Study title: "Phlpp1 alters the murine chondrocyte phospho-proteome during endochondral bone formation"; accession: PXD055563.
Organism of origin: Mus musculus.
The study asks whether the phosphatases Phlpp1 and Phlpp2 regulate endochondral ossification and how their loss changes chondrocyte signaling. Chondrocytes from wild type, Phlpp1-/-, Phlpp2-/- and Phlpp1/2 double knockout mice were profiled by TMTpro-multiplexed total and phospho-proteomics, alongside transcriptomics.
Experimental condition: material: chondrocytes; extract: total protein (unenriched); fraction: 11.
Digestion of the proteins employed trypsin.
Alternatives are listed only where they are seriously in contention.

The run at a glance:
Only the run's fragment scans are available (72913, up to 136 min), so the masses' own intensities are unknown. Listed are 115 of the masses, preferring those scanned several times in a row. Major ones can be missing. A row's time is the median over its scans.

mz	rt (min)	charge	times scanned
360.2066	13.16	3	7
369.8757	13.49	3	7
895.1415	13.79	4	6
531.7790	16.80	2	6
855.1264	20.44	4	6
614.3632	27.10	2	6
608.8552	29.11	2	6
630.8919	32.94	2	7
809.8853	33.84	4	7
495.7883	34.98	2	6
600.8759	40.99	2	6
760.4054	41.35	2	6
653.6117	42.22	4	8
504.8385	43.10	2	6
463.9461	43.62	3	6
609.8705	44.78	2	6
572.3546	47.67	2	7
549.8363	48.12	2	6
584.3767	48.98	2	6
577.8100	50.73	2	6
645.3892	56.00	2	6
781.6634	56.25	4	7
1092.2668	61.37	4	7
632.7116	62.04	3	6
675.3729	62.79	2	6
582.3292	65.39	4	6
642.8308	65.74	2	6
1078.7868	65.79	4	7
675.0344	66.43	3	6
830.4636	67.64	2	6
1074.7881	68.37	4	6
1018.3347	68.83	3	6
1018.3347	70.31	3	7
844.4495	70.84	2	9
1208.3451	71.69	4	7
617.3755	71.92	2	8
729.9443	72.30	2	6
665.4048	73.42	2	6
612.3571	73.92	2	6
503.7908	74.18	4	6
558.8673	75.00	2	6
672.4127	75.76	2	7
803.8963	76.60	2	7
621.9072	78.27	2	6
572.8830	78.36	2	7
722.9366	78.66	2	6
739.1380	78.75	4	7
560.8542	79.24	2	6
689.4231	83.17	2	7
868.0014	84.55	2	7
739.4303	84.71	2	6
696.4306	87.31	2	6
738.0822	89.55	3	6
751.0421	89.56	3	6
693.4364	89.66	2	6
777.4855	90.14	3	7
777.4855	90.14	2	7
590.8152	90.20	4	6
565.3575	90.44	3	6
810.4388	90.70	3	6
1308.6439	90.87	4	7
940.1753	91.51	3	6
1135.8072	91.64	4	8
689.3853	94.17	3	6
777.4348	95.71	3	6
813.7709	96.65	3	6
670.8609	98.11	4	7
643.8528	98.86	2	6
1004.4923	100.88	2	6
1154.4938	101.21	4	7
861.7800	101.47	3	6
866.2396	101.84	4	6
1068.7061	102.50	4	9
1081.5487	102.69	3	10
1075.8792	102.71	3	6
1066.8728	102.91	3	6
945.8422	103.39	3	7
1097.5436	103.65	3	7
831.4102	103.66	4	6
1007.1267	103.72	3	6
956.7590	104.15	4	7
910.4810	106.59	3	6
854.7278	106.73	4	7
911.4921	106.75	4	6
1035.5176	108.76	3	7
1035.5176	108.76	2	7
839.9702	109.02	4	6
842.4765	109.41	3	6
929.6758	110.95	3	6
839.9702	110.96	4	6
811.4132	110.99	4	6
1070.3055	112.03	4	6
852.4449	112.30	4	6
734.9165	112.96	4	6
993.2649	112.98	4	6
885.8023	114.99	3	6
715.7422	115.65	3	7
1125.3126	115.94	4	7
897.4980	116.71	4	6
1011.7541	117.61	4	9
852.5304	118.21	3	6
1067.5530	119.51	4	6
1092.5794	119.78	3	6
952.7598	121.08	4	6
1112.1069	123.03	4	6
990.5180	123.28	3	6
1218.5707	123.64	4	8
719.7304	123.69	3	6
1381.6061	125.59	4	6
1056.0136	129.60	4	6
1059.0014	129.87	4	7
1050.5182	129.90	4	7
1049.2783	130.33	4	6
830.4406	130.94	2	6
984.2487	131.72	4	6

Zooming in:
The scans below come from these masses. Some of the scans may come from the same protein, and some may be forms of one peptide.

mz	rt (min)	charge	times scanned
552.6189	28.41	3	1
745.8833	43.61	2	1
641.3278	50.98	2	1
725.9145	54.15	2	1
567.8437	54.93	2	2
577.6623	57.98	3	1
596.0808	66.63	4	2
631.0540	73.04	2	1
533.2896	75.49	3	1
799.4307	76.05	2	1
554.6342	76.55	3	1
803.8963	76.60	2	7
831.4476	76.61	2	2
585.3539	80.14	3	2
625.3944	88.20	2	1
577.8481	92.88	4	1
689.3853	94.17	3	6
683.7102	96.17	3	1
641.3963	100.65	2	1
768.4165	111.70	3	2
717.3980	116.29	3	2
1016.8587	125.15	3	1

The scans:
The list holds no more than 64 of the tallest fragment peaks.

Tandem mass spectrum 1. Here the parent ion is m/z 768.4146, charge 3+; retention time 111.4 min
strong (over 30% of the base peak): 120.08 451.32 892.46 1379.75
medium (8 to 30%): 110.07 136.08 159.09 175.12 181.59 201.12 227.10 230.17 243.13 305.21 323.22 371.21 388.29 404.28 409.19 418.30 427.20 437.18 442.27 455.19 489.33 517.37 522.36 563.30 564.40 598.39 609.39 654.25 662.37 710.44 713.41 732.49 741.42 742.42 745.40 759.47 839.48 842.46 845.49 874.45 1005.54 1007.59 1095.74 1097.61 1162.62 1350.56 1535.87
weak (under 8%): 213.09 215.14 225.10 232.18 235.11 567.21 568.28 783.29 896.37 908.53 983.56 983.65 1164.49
Ions assigned:
451.32  y1 +K(+304.21)
522.36  y2 +A
609.39  y3 +S
710.44  y4 +T
839.48  y5 +E
563.30  b2 +(+304.21)-EE
662.37  b3 +V
892.46  b5 +TE
1005.54  b6 +L
745.40  b4-H2O
874.45  b5-H2O
305.21  intact tag
Candidate: (+304.21)-EEVTELMSQIETSAK(+304.21) (confident)

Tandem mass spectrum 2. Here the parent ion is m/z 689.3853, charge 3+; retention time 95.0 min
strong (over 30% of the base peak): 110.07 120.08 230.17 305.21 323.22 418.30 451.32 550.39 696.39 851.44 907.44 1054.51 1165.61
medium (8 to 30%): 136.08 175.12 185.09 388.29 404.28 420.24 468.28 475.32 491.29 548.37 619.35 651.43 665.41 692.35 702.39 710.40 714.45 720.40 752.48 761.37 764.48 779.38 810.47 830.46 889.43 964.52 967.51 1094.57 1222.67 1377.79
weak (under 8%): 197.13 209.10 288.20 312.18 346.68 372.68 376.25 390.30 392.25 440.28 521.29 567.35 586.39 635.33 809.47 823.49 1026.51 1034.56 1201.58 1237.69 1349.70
Ions assigned:
451.32  y1 +K(+304.21)
550.39  y2 +V
651.43  y3 +T
752.48  y4 +T
420.24  b1 +(+304.21)-D
521.29  b2 +T
635.33  b3 +N
692.35  b4 +G
779.38  b5 +S
907.44  b6 +Q
1054.51  b7 +F
1201.58  b8 +F
761.37  b5-H2O
889.43  b6-H2O
392.25  a1
1026.51  a7
120.08  Imm-F
305.21  intact tag
Candidate: (+304.21)-DTNGSQFFITTVK(+304.21) (confident)

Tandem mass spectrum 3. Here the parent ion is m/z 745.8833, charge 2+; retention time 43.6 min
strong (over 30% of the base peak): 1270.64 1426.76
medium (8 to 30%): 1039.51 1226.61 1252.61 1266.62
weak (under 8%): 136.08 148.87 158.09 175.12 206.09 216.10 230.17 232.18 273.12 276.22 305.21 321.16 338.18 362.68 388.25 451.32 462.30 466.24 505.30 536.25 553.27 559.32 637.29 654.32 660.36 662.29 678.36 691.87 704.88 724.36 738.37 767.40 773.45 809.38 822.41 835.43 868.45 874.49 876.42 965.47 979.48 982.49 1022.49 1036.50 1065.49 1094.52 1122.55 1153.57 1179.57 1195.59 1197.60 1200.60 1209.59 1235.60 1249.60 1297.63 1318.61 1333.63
Ions assigned:
175.12  y1 +R
338.18  y2 +Y
466.24  y3 +Q
553.27  y4 +S
654.32  y5 +T
767.40  y6 +L
868.45  y7 +T
982.49  y8 +N
1039.51  y9 +G
724.36  b4
158.09  y1-NH3
321.16  y2-NH3
536.25  y4-NH3
637.29  y5-NH3
965.47  y8-NH3
1022.49  y9-NH3
559.32  b3-CH4SO
660.36  b4-CH4SO
773.45  b5-CH4SO
874.49  b6-CH4SO
136.08  Imm-Y
305.21  intact tag
Candidate: (+304.21)-M(+15.99)GNTLTSQYR (confident)

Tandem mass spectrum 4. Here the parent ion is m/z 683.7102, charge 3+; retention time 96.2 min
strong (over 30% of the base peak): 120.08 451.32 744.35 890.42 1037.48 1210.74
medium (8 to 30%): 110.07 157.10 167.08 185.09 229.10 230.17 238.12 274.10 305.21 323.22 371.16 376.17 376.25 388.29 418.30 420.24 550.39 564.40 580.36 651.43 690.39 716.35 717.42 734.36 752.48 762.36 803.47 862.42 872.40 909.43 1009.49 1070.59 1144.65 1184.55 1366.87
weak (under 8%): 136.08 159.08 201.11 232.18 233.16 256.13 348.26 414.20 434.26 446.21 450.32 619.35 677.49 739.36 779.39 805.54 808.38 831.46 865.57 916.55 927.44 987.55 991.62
Compared with scan 2, the neutral mass is about 17.03 Da lighter. Recurring here: scan 2's b1, y1, y2, y3 and y4. Shifted by that mass: scan 2's b5 to 762.36, b6 to 890.42, b7 to 1037.48, b8 to 1184.55.
Ions assigned:
451.32  y1 +K(+304.21)
550.39  y2 +V
651.43  y3 +T
752.48  y4 +T
865.57  y5 +I
580.36  y7(2+) +FF
420.24  b1 +(+304.21)-D
762.36  b5
890.42  b6 +Q
1037.48  b7 +F
1184.55  b8 +F
744.35  b5-H2O
872.40  b6-H2O
734.36  a5
862.42  a6
1009.49  a7
120.08  Imm-F
305.21  intact tag
Candidate: (+304.21)-DTN(-17.03)GSQFFITTVK(+304.21) (likely); or (+304.21)-DTNGSQ(-17.03)FFITTVK(+304.21) (unlikely)

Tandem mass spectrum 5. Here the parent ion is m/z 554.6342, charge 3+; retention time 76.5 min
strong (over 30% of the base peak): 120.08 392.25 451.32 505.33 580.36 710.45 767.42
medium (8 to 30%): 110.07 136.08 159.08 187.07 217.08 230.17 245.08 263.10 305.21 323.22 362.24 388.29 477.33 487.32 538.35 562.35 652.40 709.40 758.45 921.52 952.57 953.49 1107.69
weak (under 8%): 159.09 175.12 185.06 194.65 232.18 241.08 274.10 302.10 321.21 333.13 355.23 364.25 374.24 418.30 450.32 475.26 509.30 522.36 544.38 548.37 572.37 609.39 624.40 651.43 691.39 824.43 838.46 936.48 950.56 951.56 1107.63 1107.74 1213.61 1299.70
Ions assigned:
451.32  y1 +K(+304.21)
580.36  y2 +E
709.40  y3 +E
824.43  y4 +D
392.25  b1 +(+304.21)-S
505.33  b2 +I
652.40  b3 +F
767.42  b4 +D
838.46  b5 +A
953.49  b6 +D
562.35  y2-H2O
691.39  y3-H2O
487.32  b2-H2O
364.25  a1
477.33  a2
624.40  a3
159.08  int(DA-CO)
187.07  int(DA)
217.08  int(DE-CO)
245.08  int(DE)
263.10  int(FD)
302.10  int(DAD)
120.08  Imm-F
305.21  intact tag
Candidate: (+304.21)-SIFDADEEK(+304.21) (confident)

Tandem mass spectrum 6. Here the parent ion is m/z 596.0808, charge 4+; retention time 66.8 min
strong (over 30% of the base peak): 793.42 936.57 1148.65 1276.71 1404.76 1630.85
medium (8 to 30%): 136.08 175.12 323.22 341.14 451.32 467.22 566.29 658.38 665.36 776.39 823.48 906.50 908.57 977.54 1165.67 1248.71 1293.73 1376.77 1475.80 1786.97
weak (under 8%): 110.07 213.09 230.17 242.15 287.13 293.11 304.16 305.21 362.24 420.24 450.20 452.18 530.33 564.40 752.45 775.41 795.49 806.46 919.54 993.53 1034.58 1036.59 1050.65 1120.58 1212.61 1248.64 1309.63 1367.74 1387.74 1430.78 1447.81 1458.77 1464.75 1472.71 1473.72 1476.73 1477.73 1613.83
Ions assigned:
175.12  y1 +R
304.16  y2 +E
467.22  y3 +Y
566.29  y4 +V
665.36  y5 +V
793.42  y6 +Q
906.50  y7 +L
977.54  y8 +A
752.45  b4
823.48  b5 +A
936.57  b6 +L
1148.65  b8 +PD
1276.71  b9 +Q
1404.76  b10 +Q
1475.80  b11 +A
287.13  y2-NH3
450.20  y3-NH3
775.41  y6-H2O
776.39  y6-NH3
806.46  b5-NH3
919.54  b6-NH3
1387.74  b10-NH3
1458.77  b11-NH3
795.49  a5
908.57  a6
1248.71  a9
1376.77  a10
1447.81  a11
213.09  int(PD)
242.15  int(LQ)
293.11  int(YE)
341.14  int(PDQ)
110.07  Imm-H
136.08  Imm-Y
305.21  intact tag
Candidate: (+304.21)-RPGHALPDQQALQVVYER (confident)

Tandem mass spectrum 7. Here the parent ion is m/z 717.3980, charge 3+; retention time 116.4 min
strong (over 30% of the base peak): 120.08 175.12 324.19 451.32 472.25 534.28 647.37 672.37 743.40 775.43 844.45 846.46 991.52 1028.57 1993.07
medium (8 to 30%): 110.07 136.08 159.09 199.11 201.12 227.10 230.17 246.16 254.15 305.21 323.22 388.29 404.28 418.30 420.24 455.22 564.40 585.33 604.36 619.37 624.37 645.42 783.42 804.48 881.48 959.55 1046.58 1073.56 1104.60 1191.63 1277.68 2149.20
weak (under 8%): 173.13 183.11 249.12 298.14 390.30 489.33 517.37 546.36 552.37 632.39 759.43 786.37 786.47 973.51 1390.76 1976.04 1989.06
Ions assigned:
175.12  y1 +R
246.16  y2 +A
472.25  y4 +PE
585.33  y5 +L
672.37  y6 +S
743.40  y7 +A
844.45  y8 +T
991.52  y9 +F
1104.60  y10 +I
1191.63  y11 +S
420.24  b1 +(+304.21)-D
534.28  b2 +N
647.37  b3 +I
775.43  b4 +Q
846.46  b5 +A
959.55  b6 +L
1046.58  b7 +S
1976.04  b16
455.22  y4-NH3
973.51  y9-H2O
1028.57  b7-H2O
619.37  a3
173.13  int(LS-CO)
183.11  int(LS-H2O)
199.11  int(PE-CO)
201.12  int(LS)
227.10  int(PE)
249.12  int(FT)
298.14  int(PEA)
120.08  Imm-F
305.21  intact tag
Candidate: (+304.21)-DNIQALSIFTASLPEAR (confident)

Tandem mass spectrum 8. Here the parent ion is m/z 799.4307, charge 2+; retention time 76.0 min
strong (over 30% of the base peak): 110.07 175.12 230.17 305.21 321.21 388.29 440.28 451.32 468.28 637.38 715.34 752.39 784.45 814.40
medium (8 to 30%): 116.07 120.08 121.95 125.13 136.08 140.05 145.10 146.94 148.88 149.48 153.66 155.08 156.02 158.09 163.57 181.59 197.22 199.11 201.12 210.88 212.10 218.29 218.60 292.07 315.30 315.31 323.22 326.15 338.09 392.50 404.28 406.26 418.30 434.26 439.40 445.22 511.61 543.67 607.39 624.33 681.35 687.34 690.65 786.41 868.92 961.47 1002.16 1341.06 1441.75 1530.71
Ions assigned:
451.32  y1 +K(+304.21)
637.38  y3 +GE
784.45  y4 +F
468.28  b1 +(+304.21)-Y
715.34  b3 +SC(+57.02)
814.40  b4 +V
961.47  b5 +F
440.28  a1
687.34  a3
786.41  a4
120.08  Imm-F
136.08  Imm-Y
305.21  intact tag
Candidate: (+304.21)-YSC(+57.02)VFGEK(+304.21) (probable)

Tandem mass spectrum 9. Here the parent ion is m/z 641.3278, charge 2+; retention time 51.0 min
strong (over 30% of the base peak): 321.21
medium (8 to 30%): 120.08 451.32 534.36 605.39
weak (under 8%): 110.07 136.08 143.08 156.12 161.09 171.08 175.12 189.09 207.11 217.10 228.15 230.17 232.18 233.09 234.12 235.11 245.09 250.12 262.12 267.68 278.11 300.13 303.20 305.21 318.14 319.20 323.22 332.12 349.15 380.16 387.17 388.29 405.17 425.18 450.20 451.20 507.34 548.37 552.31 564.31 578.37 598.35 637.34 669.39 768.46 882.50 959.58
Ions assigned:
451.32  y1 +K(+304.21)
598.35  y2 +M(+15.99)
669.39  y3 +A
189.09  b2 +TS
450.20  b4 +FN
534.36  y2-CH4SO
605.39  y3-CH4SO
768.46  y4-CH4SO
882.50  y5-CH4SO
171.08  b2-H2O
318.14  b3-H2O
161.09  a2
349.15  int(SFN)
425.18  int(FNY)
120.08  Imm-F
136.08  Imm-Y
305.21  intact tag
Candidate: TSFNYAM(+15.99)K(+304.21) (confident)

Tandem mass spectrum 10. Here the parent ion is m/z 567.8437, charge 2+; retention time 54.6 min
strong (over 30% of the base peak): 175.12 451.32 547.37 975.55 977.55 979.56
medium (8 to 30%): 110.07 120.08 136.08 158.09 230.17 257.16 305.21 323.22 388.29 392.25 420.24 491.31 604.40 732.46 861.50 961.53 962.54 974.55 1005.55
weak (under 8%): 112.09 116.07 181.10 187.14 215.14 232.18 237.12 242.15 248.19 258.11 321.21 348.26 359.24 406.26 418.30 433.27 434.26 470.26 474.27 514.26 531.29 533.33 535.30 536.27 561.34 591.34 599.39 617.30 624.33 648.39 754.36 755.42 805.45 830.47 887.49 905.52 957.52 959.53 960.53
Ions assigned:
175.12  y1 +R
531.29  y4 +QEV
392.25  b1 +(+304.21)-S
491.31  b2 +V
604.40  b3 +I
732.46  b4 +Q
861.50  b5 +E
158.09  y1-NH3
257.16  y2-NH3
514.26  y4-NH3
112.09  Imm-R-NH3
305.21  intact tag
Candidate: (+304.21)-SVIQEVR (likely)

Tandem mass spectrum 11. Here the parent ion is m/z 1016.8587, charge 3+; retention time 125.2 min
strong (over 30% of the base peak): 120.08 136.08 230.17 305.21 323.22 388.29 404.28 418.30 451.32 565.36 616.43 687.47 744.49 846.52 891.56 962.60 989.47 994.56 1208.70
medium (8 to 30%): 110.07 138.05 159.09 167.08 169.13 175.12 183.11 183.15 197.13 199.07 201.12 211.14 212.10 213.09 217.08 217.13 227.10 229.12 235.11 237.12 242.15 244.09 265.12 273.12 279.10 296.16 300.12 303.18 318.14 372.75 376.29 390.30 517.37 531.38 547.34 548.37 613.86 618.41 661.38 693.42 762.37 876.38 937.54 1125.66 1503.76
Ions assigned:
451.32  y1 +K(+304.21)
565.36  y2 +N
693.42  y3 +Q
937.54  y5 +PF
994.56  y6 +G
404.28  b1 +(+304.21)-V
517.37  b2 +L
616.43  b3 +V
687.47  b4 +A
744.49  b5 +G
891.56  b6 +F
962.60  b7 +A
1125.66  b8 +Y
1208.70  b9-H2O
376.29  a1
235.11  int(AY)
237.12  int(YT-CO)
265.12  int(YT)
279.10  int(YD)
120.08  Imm-F
136.08  Imm-Y
305.21  intact tag
Candidate: (+304.21)-VLVAGFAYTYAAMYDNGPFQNK(+304.21) (probable)

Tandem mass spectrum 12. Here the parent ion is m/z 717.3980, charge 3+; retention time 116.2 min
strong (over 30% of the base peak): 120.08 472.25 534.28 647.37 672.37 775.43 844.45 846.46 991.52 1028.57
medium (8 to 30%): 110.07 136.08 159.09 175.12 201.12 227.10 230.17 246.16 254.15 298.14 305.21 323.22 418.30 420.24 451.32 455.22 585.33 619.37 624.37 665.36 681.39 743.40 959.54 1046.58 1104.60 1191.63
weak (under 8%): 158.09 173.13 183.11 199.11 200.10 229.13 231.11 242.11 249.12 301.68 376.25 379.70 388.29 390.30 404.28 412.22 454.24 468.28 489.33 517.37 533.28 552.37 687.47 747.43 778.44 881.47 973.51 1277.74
The same precursor as scan 7 and at about the same time. Recurring here: scan 7's y4, y5, y6, y7, y8, y9, y10 and y11.
Ions assigned:
175.12  y1 +R
246.16  y2 +A
472.25  y4 +PE
585.33  y5 +L
672.37  y6 +S
743.40  y7 +A
844.45  y8 +T
991.52  y9 +F
1104.60  y10 +I
1191.63  y11 +S
420.24  b1 +(+304.21)-D
534.28  b2 +N
647.37  b3 +I
775.43  b4 +Q
846.46  b5 +A
959.54  b6 +L
1046.58  b7 +S
158.09  y1-NH3
229.13  y2-NH3
454.24  y4-H2O
455.22  y4-NH3
973.51  y9-H2O
1028.57  b7-H2O
619.37  a3
747.43  a4
173.13  int(LS-CO)
183.11  int(LS-H2O)
199.11  int(PE-CO)
200.10  int(QA)
201.12  int(LS)
227.10  int(PE)
231.11  int(FT-H2O)
249.12  int(FT)
298.14  int(PEA)
120.08  Imm-F
305.21  intact tag
Candidate: (+304.21)-DNIQALSIFTASLPEAR (confident)

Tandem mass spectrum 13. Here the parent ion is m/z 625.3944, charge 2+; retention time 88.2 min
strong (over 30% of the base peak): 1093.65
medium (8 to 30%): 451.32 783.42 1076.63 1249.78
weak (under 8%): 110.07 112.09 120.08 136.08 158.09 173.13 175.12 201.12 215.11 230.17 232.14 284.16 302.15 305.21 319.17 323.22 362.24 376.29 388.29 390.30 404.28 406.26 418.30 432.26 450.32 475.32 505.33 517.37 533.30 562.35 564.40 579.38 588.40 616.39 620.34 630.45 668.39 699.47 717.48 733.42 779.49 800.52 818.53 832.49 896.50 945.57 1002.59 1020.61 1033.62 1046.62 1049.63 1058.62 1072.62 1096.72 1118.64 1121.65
Ions assigned:
175.12  y1 +R
232.14  y2 +G
319.17  y3 +S
432.26  y4 +L
533.30  y5 +T
620.34  y6 +S
733.42  y7 +L
832.49  y8 +V
418.30  b1 +(+304.21)-L
517.37  b2 +V
630.45  b3 +L
717.48  b4 +S
818.53  b5 +T
158.09  y1-NH3
215.11  y2-NH3
302.15  y3-NH3
699.47  b4-H2O
800.52  b5-H2O
390.30  a1
616.39  p-H2O(2+)
1249.78  p
112.09  Imm-R-NH3
305.21  intact tag
Candidate: (+304.21)-LVLSTLSGR (confident)

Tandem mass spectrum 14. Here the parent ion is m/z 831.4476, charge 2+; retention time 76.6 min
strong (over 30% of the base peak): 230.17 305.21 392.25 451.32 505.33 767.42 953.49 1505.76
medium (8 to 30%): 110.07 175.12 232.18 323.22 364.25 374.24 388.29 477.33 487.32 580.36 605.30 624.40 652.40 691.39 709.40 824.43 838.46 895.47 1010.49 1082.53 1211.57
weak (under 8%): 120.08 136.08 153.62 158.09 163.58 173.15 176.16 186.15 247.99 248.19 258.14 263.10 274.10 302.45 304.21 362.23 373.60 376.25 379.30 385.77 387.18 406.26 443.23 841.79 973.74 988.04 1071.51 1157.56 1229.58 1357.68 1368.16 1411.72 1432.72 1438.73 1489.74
The same neutral mass as scan 5, in a different charge state and at about the same time. Recurring here: that scan's b3, b4, b5, b6, y1, y2, y3 and y4.
Ions assigned:
451.32  y1 +K(+304.21)
580.36  y2 +E
709.40  y3 +E
824.43  y4 +D
895.47  y5 +A
1010.49  y6 +D
1157.56  y7 +F
392.25  b1 +(+304.21)-S
505.33  b2 +I
652.40  b3 +F
767.42  b4 +D
838.46  b5 +A
953.49  b6 +D
1082.53  b7 +E
1211.57  b8 +E
691.39  y3-H2O
487.32  b2-H2O
364.25  a1
477.33  a2
624.40  a3
263.10  int(FD)
120.08  Imm-F
305.21  intact tag
Candidate: (+304.21)-SIFDADEEK(+304.21) (confident)

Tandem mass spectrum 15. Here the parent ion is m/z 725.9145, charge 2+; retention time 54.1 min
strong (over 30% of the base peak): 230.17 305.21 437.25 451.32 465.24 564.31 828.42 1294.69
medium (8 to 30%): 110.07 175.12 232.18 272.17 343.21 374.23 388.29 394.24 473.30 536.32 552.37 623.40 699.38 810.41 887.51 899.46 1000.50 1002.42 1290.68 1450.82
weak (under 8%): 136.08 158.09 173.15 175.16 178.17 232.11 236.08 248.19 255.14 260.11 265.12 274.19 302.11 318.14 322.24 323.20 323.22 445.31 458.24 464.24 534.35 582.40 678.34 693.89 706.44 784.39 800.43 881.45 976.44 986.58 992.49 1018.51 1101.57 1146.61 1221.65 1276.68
Ions assigned:
451.32  y1 +K(+304.21)
552.37  y2 +T
623.40  y3 +A
887.51  y5 +YT
986.58  y6 +V
465.24  b1 +(+304.21)-C(+57.02)
564.31  b2 +V
828.42  b4 +YT
899.46  b5 +A
1000.50  b6 +T
534.35  y2-H2O
706.44  y4-H2O
810.41  b4-H2O
881.45  b5-H2O
437.25  a1
536.32  a2
699.38  a3
800.43  a4
1450.82  p
265.12  int(YT)
136.08  Imm-Y
305.21  intact tag
Candidate: (+304.21)-C(+57.02)VYTATK(+304.21) (confident)

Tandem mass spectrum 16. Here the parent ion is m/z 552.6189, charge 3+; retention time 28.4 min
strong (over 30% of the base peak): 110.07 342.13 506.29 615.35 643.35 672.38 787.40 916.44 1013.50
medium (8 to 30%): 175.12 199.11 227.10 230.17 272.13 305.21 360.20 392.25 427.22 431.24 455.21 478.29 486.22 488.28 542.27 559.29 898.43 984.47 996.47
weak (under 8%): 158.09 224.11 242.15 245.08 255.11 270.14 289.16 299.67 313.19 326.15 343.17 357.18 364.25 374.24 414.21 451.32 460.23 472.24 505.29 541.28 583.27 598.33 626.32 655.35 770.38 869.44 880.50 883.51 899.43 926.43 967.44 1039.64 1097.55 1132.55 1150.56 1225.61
Ions assigned:
175.12  y1 +R
289.16  y2 +N
360.20  y3 +A
431.24  y4 +A
559.29  y5 +Q
672.38  y6 +L
787.40  y7 +D
916.44  y8 +E
1013.50  y9 +P
1150.56  y10 +H
392.25  b1 +(+304.21)-S
506.29  b2 +N
643.35  b3 +H
869.44  b5 +PE
984.47  b6 +D
1097.55  b7 +L
1225.61  b8 +Q
158.09  y1-NH3
272.13  y2-NH3
343.17  y3-NH3
414.21  y4-NH3
542.27  y5-NH3
655.35  y6-NH3
770.38  y7-NH3
898.43  y8-H2O
899.43  y8-NH3
996.47  y9-NH3
1132.55  y10-H2O
488.28  b2-H2O
626.32  b3-NH3
967.44  b6-NH3
364.25  a1
478.29  a2
615.35  a3
199.11  int(PE-CO)
227.10  int(PE)
242.15  int(LQ)
245.08  int(ED)
313.19  int(LQA)
342.13  int(PED)
357.18  int(DLQ)
455.21  int(PEDL)
486.22  int(EDLQ)
583.27  int(PEDLQ)
110.07  Imm-H
305.21  intact tag
Candidate: (+304.21)-SNHPEDLQAANR (confident)

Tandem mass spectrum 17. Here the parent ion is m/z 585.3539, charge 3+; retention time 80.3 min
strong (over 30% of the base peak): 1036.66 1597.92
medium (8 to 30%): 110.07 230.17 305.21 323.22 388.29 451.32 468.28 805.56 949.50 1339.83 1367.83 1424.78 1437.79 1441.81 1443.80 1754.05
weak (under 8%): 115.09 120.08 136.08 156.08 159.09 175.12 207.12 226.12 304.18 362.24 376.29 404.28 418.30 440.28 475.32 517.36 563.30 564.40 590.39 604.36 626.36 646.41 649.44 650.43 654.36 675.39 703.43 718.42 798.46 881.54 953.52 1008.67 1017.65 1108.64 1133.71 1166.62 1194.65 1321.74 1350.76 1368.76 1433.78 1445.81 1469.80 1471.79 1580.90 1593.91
Ions assigned:
451.32  y1 +K(+304.21)
805.56  y4 +VVR
1108.64  y7 +GMD
1350.76  y9 +LE
404.28  b1 +(+304.21)-V
517.36  b2 +L
646.41  b3 +E
703.43  b4 +G
949.50  b6 +MD
590.39  y2-NH3
376.29  a1
1754.05  p
305.21  intact tag
Candidate: (+304.21)-VLEGMDVVRK(+304.21) (probable)

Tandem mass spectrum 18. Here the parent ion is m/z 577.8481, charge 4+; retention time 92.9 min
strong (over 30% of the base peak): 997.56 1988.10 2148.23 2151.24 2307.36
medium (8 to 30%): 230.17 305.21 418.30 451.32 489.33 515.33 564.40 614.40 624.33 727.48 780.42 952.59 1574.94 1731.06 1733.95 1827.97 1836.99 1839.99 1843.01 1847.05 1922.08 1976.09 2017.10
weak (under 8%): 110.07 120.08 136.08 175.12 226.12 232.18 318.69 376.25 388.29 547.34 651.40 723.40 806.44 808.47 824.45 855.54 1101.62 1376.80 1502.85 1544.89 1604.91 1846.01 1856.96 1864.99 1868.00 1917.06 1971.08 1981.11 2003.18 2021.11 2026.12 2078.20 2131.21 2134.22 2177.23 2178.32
Ions assigned: none
Candidate: not identified

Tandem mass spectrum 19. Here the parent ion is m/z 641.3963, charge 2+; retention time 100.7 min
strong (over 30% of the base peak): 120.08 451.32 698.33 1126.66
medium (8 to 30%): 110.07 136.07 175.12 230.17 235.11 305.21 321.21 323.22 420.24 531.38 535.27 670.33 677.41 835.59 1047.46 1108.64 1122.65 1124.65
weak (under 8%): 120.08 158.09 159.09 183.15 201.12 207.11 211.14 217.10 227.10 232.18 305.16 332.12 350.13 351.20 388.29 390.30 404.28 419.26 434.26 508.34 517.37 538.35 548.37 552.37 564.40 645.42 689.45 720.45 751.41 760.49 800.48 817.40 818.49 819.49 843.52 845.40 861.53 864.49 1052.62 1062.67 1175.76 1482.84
Ions assigned:
175.12  y1 +R
751.41  y7
864.49  y8 +L
531.38  b2 +(+304.21)-LL
689.45  b4 +SA
760.49  b5 +A
861.53  b6 +T
158.09  y1-NH3
305.16  y2-NH3
843.52  b6-H2O
390.30  a1
120.08  Imm-F
305.21  intact tag
Candidate: (+304.21)-LLSAATVFR (confident)

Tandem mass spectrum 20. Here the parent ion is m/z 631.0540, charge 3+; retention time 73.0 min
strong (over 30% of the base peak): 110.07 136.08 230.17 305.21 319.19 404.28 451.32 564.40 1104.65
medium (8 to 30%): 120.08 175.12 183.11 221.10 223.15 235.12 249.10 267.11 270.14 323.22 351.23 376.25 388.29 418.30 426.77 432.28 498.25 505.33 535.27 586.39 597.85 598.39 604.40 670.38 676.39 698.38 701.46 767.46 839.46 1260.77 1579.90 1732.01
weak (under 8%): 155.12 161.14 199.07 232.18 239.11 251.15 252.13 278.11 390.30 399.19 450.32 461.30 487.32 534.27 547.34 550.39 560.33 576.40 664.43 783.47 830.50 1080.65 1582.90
Ions assigned:
451.32  y1 +K(+304.21)
598.39  y2 +F
426.77  b2(2+) +(+304.21)-K(+304.21)D
1080.65  b4 +VE
597.85  b5(2+) +N
120.08  Imm-F
305.21  intact tag
Candidate: (+304.21)-K(+304.21)DVENVFK(+304.21) (confident)

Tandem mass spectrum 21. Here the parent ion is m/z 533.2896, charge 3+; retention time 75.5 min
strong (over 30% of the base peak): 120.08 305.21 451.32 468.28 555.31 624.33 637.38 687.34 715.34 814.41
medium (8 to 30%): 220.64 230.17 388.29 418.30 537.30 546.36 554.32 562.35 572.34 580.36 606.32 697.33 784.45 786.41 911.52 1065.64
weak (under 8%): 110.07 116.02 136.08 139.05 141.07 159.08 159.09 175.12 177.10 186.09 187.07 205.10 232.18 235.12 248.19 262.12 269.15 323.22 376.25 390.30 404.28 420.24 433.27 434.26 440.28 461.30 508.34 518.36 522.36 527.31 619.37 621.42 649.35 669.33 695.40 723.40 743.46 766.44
The same neutral mass as scan 8, at another charge. Recurring here: scan 8's b1, b3, b4, y1, y3 and y4.
Ions assigned:
451.32  y1 +K(+304.21)
580.36  y2 +E
637.38  y3 +G
784.45  y4 +F
468.28  b1 +(+304.21)-Y
555.31  b2 +S
715.34  b3 +C(+57.02)
814.41  b4 +V
562.35  y2-H2O
619.37  y3-H2O
766.44  y4-H2O
537.30  b2-H2O
697.33  b3-H2O
440.28  a1
527.31  a2
687.34  a3
786.41  a4
159.08  int(GE-CO)
177.10  int(FG-CO)
187.07  int(GE)
205.10  int(FG)
120.08  Imm-F
136.08  Imm-Y
305.21  intact tag
Candidate: (+304.21)-YSC(+57.02)VFGEK(+304.21) (confident)

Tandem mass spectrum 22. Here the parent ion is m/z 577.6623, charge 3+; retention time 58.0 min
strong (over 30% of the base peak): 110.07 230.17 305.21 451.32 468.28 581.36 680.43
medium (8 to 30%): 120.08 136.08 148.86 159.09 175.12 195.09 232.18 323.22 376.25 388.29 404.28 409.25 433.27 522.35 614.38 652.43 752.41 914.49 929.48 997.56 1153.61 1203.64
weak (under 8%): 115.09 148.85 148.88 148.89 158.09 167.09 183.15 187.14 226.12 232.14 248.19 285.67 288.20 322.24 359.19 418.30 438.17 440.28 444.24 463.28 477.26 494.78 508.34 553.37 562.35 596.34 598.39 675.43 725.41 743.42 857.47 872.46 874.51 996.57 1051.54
Ions assigned:
451.32  y1 +K(+304.21)
614.38  y2 +Y
743.42  y3 +E
857.47  y4 +N
914.49  y5 +G
1051.54  y6 +H
468.28  b1 +(+304.21)-Y
581.36  b2 +L
680.43  b3 +V
409.25  b4(2+) +H
874.51  b5 +G
494.78  b6(2+) +N
725.41  y3-H2O
440.28  a1
553.37  a2
652.43  a3
167.09  int(HG-CO)
195.09  int(HG)
438.17  int(HGNE)
110.07  Imm-H
136.08  Imm-Y
305.21  intact tag
Candidate: (+304.21)-YLVHGNEYK(+304.21) (confident)

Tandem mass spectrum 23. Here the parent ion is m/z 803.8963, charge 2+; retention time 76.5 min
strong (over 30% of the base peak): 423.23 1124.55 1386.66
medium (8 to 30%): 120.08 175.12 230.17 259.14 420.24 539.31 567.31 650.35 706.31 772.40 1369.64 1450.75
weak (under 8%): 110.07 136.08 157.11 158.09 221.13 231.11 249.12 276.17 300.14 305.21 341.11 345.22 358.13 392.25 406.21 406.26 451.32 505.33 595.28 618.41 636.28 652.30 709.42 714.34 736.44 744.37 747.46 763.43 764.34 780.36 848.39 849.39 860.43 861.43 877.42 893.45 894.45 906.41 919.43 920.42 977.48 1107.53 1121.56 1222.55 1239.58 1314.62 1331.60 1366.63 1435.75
Ions assigned:
175.12  y1 +R
276.17  y2 +T
423.23  y3 +F
595.28  y5 +GD
652.30  y6 +G
780.36  y7 +Q
893.45  y8 +I
420.24  b1 +(+304.21)-D
567.31  b2 +F
714.34  b3 +M(+15.99)
157.11  y1-H2O
158.09  y1-NH3
259.14  y2-NH3
406.21  y3-NH3
650.35  b3-CH4SO
763.43  b4-CH4SO
392.25  a1
539.31  a2
358.13  int(QGGD)
120.08  Imm-F
305.21  intact tag
894.45  y8 13C
Candidate: (+304.21)-DFM(+15.99)IQGGDFTR (confident)

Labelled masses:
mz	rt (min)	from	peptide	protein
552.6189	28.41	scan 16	(+304.21)-SNHPEDLQAANR	Gga2
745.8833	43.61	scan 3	(+304.21)-M(+15.99)GNTLTSQYR	Emb
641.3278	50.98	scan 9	TSFNYAM(+15.99)K(+304.21)	Nqo1
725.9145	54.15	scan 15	(+304.21)-C(+57.02)VYTATK(+304.21)	Emb
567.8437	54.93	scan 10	(+304.21)-SVIQEVR (uncertain)	Rnf213, if the peptide is right
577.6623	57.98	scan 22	(+304.21)-YLVHGNEYK(+304.21)	Rnf213
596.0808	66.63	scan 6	(+304.21)-RPGHALPDQQALQVVYER	Gga2
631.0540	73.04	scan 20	(+304.21)-K(+304.21)DVENVFK(+304.21)	Rnf213
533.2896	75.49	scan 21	(+304.21)-YSC(+57.02)VFGEK(+304.21)	Emb
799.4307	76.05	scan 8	(+304.21)-YSC(+57.02)VFGEK(+304.21)	Emb
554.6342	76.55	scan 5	(+304.21)-SIFDADEEK(+304.21)	Gga2
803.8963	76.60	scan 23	(+304.21)-DFM(+15.99)IQGGDFTR	Ppib
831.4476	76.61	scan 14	(+304.21)-SIFDADEEK(+304.21)	Gga2
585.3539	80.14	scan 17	(+304.21)-VLEGMDVVRK(+304.21)	Ppib
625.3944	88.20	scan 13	(+304.21)-LVLSTLSGR	Rcl1
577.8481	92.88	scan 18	not assigned	-
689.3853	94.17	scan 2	(+304.21)-DTNGSQFFITTVK(+304.21)	Ppib
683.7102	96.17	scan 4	(+304.21)-DTN(-17.03)GSQFFITTVK(+304.21) (uncertain)	Ppib, if the peptide is right
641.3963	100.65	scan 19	(+304.21)-LLSAATVFR	Rnf213
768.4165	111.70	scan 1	(+304.21)-EEVTELMSQIETSAK(+304.21)	Gcc2
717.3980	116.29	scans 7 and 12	(+304.21)-DNIQALSIFTASLPEAR	Rnf213
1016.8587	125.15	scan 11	(+304.21)-VLVAGFAYTYAAMYDNGPFQNK(+304.21)	Nqo1

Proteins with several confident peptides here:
- Scans 2, 17 and 23: 3 peptides of Peptidyl-prolyl cis-trans isomerase B (Ppib, P24369). These scans cover residues 99-109, 146-158 and 172-181 of its 216 residues. Scan 4 may belong here too.
- Scans 3, 8, 15 and 21: 3 peptides of Embigin (Emb, P21995). These scans cover residues 89-95, 122-131 and 143-150 of its 330 residues.
- Scans 5, 6, 14 and 16: 3 peptides of ADP-ribosylation factor-binding protein GGA2 (Gga2, Q6P5E6). These scans cover residues 185-193, 203-214 and 256-273 of its 603 residues.
- Scans 7, 12, 19, 20 and 22: 4 peptides of E3 ubiquitin-protein ligase RNF213 (Rnf213, E9Q555). These scans cover residues 785-792, 1935-1943, 2952-2968 and 4273-4281 of its 5148 residues. Scan 10 may belong here too.
- Scans 9 and 11: 2 peptides of NAD(P)H dehydrogenase [quinone] 1 (Nqo1, Q64669). These scans cover residues 16-23 and 120-141 of its 274 residues.